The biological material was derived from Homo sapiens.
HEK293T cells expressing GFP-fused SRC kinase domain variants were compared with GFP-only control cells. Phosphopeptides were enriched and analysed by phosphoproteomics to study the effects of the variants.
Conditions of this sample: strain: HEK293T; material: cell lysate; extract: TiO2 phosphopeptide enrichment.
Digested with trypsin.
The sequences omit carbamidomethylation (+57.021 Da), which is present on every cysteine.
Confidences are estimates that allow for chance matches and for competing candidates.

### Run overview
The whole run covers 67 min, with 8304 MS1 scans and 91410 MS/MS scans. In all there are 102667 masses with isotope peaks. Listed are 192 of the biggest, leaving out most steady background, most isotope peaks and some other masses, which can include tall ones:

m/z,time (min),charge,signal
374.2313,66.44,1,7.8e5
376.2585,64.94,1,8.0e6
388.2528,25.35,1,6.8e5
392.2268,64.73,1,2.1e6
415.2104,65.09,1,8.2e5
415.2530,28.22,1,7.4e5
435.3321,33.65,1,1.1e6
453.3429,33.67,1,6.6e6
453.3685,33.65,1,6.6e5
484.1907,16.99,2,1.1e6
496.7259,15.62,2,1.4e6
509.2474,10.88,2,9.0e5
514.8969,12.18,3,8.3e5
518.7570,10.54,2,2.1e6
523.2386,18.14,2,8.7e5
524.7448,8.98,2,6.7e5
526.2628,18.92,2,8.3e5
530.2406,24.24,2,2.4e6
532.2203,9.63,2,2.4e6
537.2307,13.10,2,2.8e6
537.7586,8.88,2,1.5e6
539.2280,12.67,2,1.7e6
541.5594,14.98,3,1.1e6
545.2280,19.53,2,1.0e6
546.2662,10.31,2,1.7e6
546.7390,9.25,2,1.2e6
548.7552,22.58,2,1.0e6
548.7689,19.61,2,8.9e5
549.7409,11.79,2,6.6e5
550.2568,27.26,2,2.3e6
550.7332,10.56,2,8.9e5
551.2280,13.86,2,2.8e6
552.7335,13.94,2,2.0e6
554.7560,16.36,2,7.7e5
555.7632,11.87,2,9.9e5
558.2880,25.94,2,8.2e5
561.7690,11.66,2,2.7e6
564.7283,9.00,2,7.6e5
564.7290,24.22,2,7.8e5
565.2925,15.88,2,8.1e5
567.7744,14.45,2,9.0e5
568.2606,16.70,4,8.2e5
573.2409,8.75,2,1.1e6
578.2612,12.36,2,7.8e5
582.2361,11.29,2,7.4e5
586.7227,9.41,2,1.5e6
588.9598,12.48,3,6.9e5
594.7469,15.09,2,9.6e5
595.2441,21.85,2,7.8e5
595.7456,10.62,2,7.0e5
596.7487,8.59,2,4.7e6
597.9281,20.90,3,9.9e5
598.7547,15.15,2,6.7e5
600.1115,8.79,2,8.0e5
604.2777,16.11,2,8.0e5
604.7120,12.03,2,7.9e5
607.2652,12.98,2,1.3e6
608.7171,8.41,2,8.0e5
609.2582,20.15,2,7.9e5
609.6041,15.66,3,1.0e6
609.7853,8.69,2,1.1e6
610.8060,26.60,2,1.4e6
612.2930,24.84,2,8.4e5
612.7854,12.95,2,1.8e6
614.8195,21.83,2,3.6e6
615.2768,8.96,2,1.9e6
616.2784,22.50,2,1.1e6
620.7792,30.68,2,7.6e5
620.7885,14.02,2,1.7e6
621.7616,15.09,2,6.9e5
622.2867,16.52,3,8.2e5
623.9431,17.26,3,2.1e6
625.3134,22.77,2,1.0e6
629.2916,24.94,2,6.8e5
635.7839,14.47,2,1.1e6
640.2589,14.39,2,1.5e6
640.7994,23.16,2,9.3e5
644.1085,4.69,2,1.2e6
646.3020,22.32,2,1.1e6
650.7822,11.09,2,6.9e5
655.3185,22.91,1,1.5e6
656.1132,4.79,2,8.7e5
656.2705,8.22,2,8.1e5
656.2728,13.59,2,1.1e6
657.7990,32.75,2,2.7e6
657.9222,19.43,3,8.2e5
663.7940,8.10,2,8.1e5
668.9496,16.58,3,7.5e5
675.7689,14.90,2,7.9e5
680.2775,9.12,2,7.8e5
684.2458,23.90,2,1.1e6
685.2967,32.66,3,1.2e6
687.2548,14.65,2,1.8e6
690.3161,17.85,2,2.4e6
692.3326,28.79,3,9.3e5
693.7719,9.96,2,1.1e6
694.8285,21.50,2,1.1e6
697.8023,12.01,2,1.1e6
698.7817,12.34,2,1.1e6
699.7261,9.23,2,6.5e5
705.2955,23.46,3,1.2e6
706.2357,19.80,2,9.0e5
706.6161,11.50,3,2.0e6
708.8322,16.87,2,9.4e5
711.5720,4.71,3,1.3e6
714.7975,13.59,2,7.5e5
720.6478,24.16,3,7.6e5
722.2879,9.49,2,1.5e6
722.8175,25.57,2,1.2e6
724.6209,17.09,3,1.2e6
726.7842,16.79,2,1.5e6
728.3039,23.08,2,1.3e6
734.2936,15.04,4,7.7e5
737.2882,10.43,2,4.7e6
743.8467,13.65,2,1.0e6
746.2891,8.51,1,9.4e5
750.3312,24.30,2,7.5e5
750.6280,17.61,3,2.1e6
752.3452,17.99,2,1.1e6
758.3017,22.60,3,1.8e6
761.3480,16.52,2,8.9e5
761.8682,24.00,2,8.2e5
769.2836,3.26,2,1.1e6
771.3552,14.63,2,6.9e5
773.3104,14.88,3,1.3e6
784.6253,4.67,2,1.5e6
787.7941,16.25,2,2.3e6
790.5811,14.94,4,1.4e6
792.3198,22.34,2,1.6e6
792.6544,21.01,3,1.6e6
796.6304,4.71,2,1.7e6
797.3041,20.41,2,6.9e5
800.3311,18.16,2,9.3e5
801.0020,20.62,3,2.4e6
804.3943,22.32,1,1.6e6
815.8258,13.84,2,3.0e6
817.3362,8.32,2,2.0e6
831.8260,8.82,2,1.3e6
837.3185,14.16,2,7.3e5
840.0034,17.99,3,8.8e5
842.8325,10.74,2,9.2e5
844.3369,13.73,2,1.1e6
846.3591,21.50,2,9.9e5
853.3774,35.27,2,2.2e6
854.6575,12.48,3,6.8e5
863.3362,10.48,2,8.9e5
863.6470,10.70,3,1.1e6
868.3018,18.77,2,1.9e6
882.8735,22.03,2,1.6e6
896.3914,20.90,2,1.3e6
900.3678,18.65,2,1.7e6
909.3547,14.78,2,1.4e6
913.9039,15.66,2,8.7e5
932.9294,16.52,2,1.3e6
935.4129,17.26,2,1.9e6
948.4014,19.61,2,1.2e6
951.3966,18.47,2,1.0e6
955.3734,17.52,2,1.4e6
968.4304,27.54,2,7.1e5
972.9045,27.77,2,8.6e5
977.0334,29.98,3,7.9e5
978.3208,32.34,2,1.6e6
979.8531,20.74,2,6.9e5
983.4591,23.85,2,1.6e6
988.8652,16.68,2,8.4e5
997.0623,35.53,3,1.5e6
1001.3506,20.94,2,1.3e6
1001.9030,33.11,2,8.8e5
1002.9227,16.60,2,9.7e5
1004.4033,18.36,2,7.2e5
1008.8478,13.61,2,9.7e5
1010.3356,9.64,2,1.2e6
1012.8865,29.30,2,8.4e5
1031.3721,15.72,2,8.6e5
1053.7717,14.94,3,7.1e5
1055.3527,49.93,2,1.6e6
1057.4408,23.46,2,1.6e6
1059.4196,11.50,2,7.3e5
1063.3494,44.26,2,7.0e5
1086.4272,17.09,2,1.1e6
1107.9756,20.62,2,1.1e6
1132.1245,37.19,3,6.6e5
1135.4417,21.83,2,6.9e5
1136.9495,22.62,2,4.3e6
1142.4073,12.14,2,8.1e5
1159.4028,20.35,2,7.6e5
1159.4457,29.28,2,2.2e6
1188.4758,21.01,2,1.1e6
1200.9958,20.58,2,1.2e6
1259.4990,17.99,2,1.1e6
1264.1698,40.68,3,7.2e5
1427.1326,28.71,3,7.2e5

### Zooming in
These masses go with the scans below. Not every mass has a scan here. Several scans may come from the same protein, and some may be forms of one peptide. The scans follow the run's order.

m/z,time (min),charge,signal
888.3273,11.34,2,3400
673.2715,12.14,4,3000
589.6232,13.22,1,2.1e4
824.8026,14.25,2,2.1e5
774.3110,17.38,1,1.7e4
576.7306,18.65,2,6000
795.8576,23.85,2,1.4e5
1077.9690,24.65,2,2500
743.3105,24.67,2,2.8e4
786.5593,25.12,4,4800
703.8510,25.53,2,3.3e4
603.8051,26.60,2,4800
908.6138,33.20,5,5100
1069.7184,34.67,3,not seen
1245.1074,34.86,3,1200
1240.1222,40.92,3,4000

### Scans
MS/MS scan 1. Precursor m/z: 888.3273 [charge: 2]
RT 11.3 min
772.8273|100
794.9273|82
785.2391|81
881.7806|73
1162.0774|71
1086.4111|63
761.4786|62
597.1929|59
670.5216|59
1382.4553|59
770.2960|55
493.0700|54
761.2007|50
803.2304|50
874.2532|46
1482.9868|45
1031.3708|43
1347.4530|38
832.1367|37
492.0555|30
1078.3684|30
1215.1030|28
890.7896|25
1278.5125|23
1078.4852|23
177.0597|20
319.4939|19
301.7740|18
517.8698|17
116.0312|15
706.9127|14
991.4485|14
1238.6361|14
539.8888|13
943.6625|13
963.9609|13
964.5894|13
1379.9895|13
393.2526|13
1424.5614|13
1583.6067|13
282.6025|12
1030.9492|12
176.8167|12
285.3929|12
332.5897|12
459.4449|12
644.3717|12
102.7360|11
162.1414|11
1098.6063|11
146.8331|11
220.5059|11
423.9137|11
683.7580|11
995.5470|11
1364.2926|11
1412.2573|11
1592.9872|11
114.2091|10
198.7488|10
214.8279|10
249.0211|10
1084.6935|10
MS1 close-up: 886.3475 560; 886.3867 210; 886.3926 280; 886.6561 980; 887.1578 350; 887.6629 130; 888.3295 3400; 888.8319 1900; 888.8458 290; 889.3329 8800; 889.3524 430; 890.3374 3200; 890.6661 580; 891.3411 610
Matches: not identified

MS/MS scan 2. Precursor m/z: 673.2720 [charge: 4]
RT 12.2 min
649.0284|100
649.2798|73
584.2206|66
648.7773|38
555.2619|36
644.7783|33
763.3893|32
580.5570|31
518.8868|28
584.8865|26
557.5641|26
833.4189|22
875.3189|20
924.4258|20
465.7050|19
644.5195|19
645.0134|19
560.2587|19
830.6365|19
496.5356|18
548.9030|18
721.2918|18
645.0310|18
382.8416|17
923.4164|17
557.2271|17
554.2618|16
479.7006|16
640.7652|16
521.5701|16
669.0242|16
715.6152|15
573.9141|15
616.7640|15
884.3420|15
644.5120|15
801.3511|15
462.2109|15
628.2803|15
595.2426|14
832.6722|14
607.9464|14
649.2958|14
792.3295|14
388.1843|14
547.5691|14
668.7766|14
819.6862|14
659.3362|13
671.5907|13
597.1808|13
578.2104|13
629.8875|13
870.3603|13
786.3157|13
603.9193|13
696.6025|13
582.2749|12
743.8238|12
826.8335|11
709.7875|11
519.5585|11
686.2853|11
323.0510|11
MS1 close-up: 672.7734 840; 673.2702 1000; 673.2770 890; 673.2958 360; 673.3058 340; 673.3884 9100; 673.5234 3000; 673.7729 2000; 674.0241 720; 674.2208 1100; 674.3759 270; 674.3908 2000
Matches:
#1 HGPSSSHMHNTGADS[+79.9663]PSCSNGVASTK: 0.40
#2 something unlisted: 0.60
Annotation: 462.2109 is y9++; 479.7006 is b9++; 554.2618 is y11++; 648.7773 is prec-H3PO4++++; 649.0284 is prec-H3PO4++++ isotope; 649.2798 is prec-H3PO4++++ 2nd isotope; 659.3362 is y7-NH3; 668.7766 is prec-H2O++++; 669.0242 is prec-NH3++++; 763.3893 is y8; 832.6722 is y24+++; 875.3189 is b17-H2O++; 884.3420 is b17++; 923.4164 is y9; 924.4258 is y9 isotope

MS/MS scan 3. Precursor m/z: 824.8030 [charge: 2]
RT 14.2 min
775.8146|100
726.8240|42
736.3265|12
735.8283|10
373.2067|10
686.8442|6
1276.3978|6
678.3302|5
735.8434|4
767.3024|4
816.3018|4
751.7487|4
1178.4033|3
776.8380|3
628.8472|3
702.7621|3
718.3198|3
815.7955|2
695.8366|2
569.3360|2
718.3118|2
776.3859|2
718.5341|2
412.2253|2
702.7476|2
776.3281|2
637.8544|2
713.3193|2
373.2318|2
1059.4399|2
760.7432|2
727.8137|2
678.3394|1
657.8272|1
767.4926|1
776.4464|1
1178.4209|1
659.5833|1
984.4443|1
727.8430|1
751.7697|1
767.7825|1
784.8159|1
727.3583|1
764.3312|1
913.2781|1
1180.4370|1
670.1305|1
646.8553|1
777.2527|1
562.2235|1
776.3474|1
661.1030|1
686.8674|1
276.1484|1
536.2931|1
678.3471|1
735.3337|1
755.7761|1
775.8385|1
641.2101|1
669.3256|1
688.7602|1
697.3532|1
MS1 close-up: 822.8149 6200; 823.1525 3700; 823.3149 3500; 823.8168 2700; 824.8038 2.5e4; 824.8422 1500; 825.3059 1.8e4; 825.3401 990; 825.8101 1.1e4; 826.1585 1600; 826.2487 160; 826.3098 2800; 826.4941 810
Matches:
#1 S[+79.9663]RS[+79.9663]VS[+79.9663]RS[+79.9663]PVPEK: 0.50
#2 something unlisted: 0.50
Annotation: 373.2067 is y3; 569.3360 is y5; 702.7621 is b11-H3PO4++; 718.3198 is y6-H2O; 736.3265 is y6; 751.7487 is b11++; 775.8146 is prec-H3PO4++; 815.7955 is prec-H2O++; 816.3018 is prec-NH3++; 913.2781 is b6; 1059.4399 is y8; 1178.4209 is b9-H3PO4; 1276.3978 is b9

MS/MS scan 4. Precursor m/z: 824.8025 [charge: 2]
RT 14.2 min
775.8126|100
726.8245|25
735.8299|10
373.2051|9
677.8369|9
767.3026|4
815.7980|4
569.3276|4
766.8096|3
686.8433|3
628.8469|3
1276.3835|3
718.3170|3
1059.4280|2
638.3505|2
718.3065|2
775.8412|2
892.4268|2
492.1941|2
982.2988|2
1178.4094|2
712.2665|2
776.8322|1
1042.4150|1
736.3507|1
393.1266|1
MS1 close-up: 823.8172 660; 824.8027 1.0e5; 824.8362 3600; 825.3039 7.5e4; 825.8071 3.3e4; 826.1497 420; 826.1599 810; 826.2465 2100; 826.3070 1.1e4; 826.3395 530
Matches:
#1 S[+79.9663]RS[+79.9663]VS[+79.9663]RS[+79.9663]PVPEK: 0.95
Annotation: 373.2051 is y3; 393.1266 is b3-H3PO4; 492.1941 is b4-H3PO4; 569.3276 is y5; 638.3505 is y6-H3PO4; 718.3170 is y6-H2O; 775.8126 is prec-H3PO4++; 815.7980 is prec-H2O++; 892.4268 is y7; 982.2988 is b7-H3PO4; 1042.4150 is y8-NH3; 1059.4280 is y8; 1178.4094 is b9-H3PO4; 1276.3835 is b9

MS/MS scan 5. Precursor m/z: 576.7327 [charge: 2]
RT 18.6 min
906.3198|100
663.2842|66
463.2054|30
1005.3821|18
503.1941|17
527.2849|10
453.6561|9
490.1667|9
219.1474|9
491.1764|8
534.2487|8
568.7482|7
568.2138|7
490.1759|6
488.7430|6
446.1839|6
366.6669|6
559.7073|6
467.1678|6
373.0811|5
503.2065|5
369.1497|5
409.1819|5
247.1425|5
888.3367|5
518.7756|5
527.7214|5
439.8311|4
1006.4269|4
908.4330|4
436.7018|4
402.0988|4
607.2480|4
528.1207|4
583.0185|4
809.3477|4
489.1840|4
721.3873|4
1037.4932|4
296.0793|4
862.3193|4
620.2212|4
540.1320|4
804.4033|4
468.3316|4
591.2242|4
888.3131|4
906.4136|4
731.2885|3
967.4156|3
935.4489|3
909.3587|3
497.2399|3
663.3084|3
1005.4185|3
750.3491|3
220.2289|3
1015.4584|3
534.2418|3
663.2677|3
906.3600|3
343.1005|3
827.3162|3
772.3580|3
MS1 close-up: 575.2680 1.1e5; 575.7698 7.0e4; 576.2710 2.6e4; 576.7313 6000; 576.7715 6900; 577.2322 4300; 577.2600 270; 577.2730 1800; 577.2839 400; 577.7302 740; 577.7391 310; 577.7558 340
Matches:
#1 FVY[+79.9663]EACGAR: 0.99
Annotation: 219.1474 is a2; 247.1425 is b2; 446.1839 is y4-NH3; 453.6561 is y7++; 463.2054 is y4; 490.1759 is b3; 503.1941 is y8++; 534.2418 is y5; 568.2138 is prec-NH3++; 663.2842 is y6; 906.3198 is y7; 1005.3821 is y8

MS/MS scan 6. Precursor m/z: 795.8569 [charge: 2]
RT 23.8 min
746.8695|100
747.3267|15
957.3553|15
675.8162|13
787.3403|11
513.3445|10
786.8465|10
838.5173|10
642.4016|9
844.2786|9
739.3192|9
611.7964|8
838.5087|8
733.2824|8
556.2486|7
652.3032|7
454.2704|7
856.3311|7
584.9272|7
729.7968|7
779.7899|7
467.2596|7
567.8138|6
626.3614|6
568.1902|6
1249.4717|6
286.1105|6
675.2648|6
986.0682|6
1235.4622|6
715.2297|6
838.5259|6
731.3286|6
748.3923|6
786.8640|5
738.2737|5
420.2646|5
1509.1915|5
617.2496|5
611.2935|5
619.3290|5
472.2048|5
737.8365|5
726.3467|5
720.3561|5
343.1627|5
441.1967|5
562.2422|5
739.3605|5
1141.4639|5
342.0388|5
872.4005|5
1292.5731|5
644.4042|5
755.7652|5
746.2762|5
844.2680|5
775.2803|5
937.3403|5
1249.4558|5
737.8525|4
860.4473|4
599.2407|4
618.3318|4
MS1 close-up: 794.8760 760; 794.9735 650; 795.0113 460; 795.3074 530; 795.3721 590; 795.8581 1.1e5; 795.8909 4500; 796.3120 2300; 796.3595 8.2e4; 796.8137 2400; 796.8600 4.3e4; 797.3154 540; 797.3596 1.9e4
Matches:
#1 [-17.0265]-QEESES[+79.9663]PVERPLK: 0.95
Annotation: 454.2704 is y8-H3PO4++; 513.3445 is y4; 568.1902 is b5-H2O; 611.2935 is y10++; 642.4016 is y5; 675.8162 is y11++; 731.3286 is y12-H2O++; 746.8695 is prec-H3PO4++; 786.8465 is prec-H2O++; 787.3403 is prec-NH3++; 838.5173 is y7

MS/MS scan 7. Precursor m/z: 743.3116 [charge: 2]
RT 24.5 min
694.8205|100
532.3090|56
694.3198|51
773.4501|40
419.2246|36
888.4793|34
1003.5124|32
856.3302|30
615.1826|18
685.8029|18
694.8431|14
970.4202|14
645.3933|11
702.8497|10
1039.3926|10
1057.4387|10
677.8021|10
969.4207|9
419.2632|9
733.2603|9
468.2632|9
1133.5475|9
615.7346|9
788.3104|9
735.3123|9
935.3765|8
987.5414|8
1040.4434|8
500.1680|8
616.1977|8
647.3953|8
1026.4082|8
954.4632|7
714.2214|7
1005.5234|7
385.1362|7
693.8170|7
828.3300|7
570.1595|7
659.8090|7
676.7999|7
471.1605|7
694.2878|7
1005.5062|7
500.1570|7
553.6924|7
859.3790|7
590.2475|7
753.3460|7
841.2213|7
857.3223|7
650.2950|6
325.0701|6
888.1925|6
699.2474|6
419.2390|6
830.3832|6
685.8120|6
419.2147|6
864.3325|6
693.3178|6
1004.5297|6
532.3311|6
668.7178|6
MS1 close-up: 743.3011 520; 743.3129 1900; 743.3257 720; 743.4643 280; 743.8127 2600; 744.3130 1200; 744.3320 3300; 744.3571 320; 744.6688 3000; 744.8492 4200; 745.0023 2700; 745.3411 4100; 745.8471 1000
Matches:
#1 S[+79.9663]ADEDDQILSQGK: 0.99
Annotation: 385.1362 is b4-H3PO4; 419.2246 is y4; 500.1570 is b5-H3PO4; 532.3090 is y5; 645.3933 is y6; 659.8090 is y12++; 694.3198 is prec-H3PO4++; 773.4501 is y7; 841.2213 is b7; 856.3302 is b8-H3PO4; 888.4793 is y8; 969.4207 is b9-H3PO4; 1003.5124 is y9

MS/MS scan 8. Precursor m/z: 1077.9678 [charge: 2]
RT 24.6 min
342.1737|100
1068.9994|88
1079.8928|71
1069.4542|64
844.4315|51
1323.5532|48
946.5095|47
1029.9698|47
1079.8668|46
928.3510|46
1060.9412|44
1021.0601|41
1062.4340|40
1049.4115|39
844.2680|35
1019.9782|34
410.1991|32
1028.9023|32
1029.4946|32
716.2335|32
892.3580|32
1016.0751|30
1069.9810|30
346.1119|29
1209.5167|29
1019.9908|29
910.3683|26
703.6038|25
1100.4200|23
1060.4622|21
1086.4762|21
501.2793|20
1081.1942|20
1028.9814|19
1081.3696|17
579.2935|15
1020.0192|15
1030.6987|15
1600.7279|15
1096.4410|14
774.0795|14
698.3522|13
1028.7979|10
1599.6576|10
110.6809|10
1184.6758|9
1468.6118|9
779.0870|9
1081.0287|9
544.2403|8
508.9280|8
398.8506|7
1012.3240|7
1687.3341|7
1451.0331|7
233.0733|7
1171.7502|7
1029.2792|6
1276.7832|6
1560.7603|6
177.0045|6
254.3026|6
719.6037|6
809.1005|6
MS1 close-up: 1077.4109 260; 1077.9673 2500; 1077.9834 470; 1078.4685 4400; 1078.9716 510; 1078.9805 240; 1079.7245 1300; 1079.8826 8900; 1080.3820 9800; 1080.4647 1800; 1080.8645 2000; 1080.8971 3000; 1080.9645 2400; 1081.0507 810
Matches:
#1 NQVVS[+79.9663]STNGELNTDDPTAGR: 0.45
#2 NQVVSS[+79.9663]TNGELNTDDPTAGR: 0.25
#3 NQVVSSTNGELNT[+79.9663]DDPTAGR: 0.10
#4 NQVVSST[+79.9663]NGELNTDDPTAGR: 0.05
Annotation for the first candidate: 342.1737 is b3; 501.2793 is y5; 698.3522 is b7-H3PO4; 892.3580 is b8-H2O; 910.3683 is b8; 1028.9814 is prec-H3PO4++; 1069.4542 is prec-NH3++; 1096.4410 is b10; 1209.5167 is b11; 1323.5532 is b12

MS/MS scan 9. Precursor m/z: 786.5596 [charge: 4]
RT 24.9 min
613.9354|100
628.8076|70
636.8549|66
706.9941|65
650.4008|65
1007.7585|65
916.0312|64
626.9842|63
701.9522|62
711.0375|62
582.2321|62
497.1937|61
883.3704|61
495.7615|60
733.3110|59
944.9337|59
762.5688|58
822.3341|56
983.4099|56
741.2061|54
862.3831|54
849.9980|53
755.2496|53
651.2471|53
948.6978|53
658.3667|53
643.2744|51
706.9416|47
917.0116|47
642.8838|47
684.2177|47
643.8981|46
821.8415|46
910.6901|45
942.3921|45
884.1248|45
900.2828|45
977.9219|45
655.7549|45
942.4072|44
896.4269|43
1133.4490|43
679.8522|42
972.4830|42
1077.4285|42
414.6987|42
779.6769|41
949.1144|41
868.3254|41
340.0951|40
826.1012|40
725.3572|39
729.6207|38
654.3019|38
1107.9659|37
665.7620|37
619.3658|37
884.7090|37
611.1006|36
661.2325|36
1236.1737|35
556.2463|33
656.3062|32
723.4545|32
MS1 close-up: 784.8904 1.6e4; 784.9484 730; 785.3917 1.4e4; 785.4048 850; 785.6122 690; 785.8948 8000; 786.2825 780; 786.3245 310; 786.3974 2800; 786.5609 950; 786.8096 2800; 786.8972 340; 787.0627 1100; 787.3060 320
Matches: unassigned

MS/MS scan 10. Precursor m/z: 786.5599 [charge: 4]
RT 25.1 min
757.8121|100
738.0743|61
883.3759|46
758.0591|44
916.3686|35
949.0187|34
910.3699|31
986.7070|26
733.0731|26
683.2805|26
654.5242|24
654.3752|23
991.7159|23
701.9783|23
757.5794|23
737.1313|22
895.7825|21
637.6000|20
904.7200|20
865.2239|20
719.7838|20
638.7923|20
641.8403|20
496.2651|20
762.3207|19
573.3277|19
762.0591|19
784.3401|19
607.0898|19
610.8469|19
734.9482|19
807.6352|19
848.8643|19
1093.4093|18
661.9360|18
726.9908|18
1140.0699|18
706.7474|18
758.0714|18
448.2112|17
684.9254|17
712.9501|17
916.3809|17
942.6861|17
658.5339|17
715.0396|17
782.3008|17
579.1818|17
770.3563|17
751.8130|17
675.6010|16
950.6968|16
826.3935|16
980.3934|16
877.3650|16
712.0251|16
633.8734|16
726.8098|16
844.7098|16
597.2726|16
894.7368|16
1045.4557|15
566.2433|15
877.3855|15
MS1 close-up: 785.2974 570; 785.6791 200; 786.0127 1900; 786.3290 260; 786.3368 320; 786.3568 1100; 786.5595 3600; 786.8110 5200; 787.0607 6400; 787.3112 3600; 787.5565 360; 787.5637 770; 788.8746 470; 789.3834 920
Matches: not identified

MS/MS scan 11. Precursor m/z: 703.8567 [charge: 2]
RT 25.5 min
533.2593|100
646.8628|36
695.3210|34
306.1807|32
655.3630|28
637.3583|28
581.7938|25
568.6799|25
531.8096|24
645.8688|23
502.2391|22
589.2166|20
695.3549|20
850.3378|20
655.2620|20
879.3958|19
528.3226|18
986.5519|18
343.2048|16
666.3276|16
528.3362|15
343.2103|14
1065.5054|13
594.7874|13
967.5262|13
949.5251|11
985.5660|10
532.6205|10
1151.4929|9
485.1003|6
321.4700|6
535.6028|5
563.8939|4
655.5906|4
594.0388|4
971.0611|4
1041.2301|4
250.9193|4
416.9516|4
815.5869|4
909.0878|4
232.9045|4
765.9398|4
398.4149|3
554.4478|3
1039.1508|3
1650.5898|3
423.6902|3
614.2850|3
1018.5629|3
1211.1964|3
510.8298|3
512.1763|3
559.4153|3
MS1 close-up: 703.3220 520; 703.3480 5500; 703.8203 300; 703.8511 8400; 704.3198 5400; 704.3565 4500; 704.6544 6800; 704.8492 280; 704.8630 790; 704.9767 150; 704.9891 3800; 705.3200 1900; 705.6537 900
Matches:
#1 LDIPTGTT[+79.9663]PQRK: 0.45
#2 LDIPTGT[+79.9663]TPQRK: 0.10
#3 LDIPT[+79.9663]GTTPQRK: 0.05
#4 something unlisted: 0.40
Annotation for the first candidate: 528.3226 is y4; 533.2593 is y9++; 695.3549 is prec-NH3++; 879.3958 is b8; 967.5262 is y9-H3PO4; 1065.5054 is y9

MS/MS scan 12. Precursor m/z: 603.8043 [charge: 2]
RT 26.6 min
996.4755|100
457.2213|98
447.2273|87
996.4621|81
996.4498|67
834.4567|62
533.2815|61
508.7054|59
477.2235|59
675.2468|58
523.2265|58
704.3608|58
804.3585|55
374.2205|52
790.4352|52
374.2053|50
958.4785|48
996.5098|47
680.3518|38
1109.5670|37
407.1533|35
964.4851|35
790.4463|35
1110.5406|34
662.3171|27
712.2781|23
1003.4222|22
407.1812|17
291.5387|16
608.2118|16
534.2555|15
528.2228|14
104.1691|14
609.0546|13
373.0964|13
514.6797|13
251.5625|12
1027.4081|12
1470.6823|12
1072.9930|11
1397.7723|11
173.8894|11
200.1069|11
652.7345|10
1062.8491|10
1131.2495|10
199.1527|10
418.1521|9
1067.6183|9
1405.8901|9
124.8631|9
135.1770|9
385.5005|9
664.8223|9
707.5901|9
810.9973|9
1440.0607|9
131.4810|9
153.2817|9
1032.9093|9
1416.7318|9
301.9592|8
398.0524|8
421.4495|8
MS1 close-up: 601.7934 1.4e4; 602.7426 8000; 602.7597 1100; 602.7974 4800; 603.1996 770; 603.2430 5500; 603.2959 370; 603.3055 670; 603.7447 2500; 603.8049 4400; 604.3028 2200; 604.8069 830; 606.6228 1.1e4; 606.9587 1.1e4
Matches:
#1 PLYEGLGSGGEK: 0.99
Annotation: 374.2053 is b3; 477.2235 is y5; 534.2555 is y6; 704.3608 is y8; 996.4621 is y10; 1109.5670 is y11

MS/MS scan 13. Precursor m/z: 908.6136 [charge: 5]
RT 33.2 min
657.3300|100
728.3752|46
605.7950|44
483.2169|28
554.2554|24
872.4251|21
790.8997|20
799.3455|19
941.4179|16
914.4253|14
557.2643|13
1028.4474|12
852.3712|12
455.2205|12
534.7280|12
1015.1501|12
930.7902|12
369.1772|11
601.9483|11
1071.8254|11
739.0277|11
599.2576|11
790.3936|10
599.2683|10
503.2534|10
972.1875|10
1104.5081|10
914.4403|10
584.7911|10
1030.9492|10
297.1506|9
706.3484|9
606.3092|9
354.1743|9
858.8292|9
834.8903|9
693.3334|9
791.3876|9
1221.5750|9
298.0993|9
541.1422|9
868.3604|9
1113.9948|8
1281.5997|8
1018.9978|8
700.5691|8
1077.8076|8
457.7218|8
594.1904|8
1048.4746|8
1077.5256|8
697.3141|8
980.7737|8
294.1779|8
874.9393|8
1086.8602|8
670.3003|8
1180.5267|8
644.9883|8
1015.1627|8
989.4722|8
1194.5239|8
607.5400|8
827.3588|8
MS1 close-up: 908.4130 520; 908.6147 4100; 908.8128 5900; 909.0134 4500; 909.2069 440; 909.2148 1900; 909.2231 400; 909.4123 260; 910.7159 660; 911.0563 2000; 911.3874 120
Matches:
#1 CSPRSSVHSECVM[+15.9949]MPVVLGDHVSSSTFPRMHYSSHYDTR: 0.35
#2 something unlisted: 0.65
Annotation: 483.2169 is b4-H2O; 554.2554 is y4; 1028.4474 is y8; 1113.9948 is b20-H2O++; 1281.5997 is y22-H2O++

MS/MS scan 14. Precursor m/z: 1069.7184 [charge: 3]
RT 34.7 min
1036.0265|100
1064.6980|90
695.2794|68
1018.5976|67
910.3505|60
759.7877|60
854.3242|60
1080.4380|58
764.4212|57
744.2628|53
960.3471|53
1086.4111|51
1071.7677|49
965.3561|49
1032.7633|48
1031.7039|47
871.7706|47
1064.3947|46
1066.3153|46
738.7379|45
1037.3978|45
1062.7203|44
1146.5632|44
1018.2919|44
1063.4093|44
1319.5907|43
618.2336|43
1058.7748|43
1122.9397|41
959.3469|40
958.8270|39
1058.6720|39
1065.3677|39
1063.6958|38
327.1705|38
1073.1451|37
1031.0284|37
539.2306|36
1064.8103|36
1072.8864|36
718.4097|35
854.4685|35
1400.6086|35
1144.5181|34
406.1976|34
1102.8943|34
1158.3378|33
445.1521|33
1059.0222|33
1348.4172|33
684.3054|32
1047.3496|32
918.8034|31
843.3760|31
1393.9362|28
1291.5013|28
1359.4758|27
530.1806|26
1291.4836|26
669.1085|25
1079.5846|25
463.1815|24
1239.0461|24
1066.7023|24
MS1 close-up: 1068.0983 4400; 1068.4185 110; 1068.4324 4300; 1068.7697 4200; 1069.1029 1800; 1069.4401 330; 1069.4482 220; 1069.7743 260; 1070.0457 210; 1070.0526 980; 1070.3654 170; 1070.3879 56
Matches:
#1 MNNMGGDEDVDLPEVDGADDDS[+79.9663]QDSDDEK: 0.30
#2 MNNMGGDEDVDLPEVDGADDDSQDS[+79.9663]DDEK: 0.25
#3 something unlisted: 0.45
Annotation for the first candidate: 530.1806 is b5-H2O; 738.7379 is y13++; 958.8270 is y17++; 1063.6958 is prec-H2O+++; 1064.3947 is y19-NH3++; 1072.8864 is y19++; 1291.5013 is b12; 1348.4172 is y11

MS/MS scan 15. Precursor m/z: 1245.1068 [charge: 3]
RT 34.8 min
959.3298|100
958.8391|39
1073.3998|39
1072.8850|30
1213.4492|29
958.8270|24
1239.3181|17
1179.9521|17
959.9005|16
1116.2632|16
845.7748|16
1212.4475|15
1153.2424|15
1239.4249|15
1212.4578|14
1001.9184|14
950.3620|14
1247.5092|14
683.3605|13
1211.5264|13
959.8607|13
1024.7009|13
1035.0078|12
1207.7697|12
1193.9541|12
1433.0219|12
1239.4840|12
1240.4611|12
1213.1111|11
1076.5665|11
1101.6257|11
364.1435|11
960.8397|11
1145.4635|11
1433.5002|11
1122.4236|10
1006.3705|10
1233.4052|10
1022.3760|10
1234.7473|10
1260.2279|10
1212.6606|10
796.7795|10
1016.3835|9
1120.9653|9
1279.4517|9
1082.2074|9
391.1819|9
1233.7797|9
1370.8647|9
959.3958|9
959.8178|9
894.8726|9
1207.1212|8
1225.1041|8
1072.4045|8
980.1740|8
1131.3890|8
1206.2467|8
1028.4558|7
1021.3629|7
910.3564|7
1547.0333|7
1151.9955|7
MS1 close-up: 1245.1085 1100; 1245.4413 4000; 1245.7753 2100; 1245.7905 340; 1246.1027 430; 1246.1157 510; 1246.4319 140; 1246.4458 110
Matches:
#1 FSEMM[+15.9949]NNM[+15.9949]GGDEDVDLPEVDGADDDS[+79.9663]QDSDDEK: 0.30
#2 FSEM[+15.9949]MNNM[+15.9949]GGDEDVDLPEVDGADDDS[+79.9663]QDSDDEK: 0.25
#3 FSEM[+15.9949]M[+15.9949]NNMGGDEDVDLPEVDGADDDS[+79.9663]QDSDDEK: 0.20
#4 FSEM[+15.9949]M[+15.9949]NNMGGDEDVDLPEVDGADDDSQDS[+79.9663]DDEK: 0.15
Annotation for the first candidate: 364.1435 is b3; 391.1819 is y3; 796.7795 is y15-H3PO4++; 845.7748 is y15++; 958.8270 is y17++; 1006.3705 is y18-H2O++; 1072.8850 is y19++; 1122.4236 is y20++; 1131.3890 is b10; 1179.9521 is y21++; 1212.4475 is prec-H3PO4+++; 1239.4249 is prec-NH3+++

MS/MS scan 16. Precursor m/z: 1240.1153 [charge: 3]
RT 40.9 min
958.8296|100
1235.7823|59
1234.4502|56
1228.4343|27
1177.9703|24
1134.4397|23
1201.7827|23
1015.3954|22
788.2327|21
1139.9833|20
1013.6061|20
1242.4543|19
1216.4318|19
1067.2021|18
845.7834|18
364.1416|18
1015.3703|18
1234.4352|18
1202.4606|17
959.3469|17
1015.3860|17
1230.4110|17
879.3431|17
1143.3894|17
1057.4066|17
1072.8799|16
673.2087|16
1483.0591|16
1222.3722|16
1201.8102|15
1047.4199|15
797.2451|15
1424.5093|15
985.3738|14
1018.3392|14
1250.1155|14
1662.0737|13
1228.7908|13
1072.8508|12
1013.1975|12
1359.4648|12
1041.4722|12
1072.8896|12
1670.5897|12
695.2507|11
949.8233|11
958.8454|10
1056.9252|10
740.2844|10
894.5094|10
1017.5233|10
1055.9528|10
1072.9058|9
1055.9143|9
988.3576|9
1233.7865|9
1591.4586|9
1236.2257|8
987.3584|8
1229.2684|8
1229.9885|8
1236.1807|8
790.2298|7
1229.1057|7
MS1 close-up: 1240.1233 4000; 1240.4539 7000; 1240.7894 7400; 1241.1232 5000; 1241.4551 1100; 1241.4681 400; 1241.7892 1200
Matches:
#1 FSEMM[+15.9949]NNMGGDEDVDLPEVDGADDDSQDS[+79.9663]DDEK selected as M+1: 0.35
#2 FSEM[+15.9949]MNNMGGDEDVDLPEVDGADDDSQDS[+79.9663]DDEK selected as M+1: 0.30
#3 FSEMMNNM[+15.9949]GGDEDVDLPEVDGADDDSQDS[+79.9663]DDEK selected as M+1: 0.25
Annotation for the first candidate: 673.2087 is y5; 788.2327 is y6; 845.7834 is y15++; 949.8233 is y17-H2O++; 958.8296 is y17++; 1015.3703 is y18++; 1072.8896 is y19++; 1230.4110 is b11; 1359.4648 is b12; 1424.5093 is y26++

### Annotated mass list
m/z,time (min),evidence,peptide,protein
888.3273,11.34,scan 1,unknown,-
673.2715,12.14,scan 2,HGPSSSHMHNTGADS[+79.9663]PSCSNGVASTK (only a guess),"RANBP10, if the peptide is right"
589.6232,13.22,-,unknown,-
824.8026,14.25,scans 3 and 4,S[+79.9663]RS[+79.9663]VS[+79.9663]RS[+79.9663]PVPEK,SRSF5
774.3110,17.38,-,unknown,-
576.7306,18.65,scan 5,FVY[+79.9663]EACGAR,DCAF8 (or a close relative)
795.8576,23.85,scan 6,[-17.0265]-QEESES[+79.9663]PVERPLK,SRPK1
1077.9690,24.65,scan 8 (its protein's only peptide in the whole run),NQVVS[+79.9663]STNGELNTDDPTAGR (site uncertain),CSNK1G3 (or a close relative) (rests on one peptide)
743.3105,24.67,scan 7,S[+79.9663]ADEDDQILSQGK,RRP1B
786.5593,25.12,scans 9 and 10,unknown,-
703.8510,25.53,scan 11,LDIPTGTT[+79.9663]PQRK (only a guess),"KIF11, if the peptide is right"
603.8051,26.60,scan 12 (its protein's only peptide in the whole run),PLYEGLGSGGEK,ACTR10 (rests on one peptide)
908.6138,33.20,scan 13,CSPRSSVHSECVM[+15.9949]MPVVLGDHVSSSTFPRMHYSSHYDTR (only a guess),-
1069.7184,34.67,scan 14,MNNMGGDEDVDLPEVDGADDDS[+79.9663]QDSDDEK (only a guess),"PTGES3, if the peptide is right"
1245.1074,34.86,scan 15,FSEMM[+15.9949]NNM[+15.9949]GGDEDVDLPEVDGADDDS[+79.9663]QDSDDEK (site uncertain),PTGES3
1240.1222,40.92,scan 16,FSEMM[+15.9949]NNMGGDEDVDLPEVDGADDDSQDS[+79.9663]DDEK selected as M+1 (site uncertain),PTGES3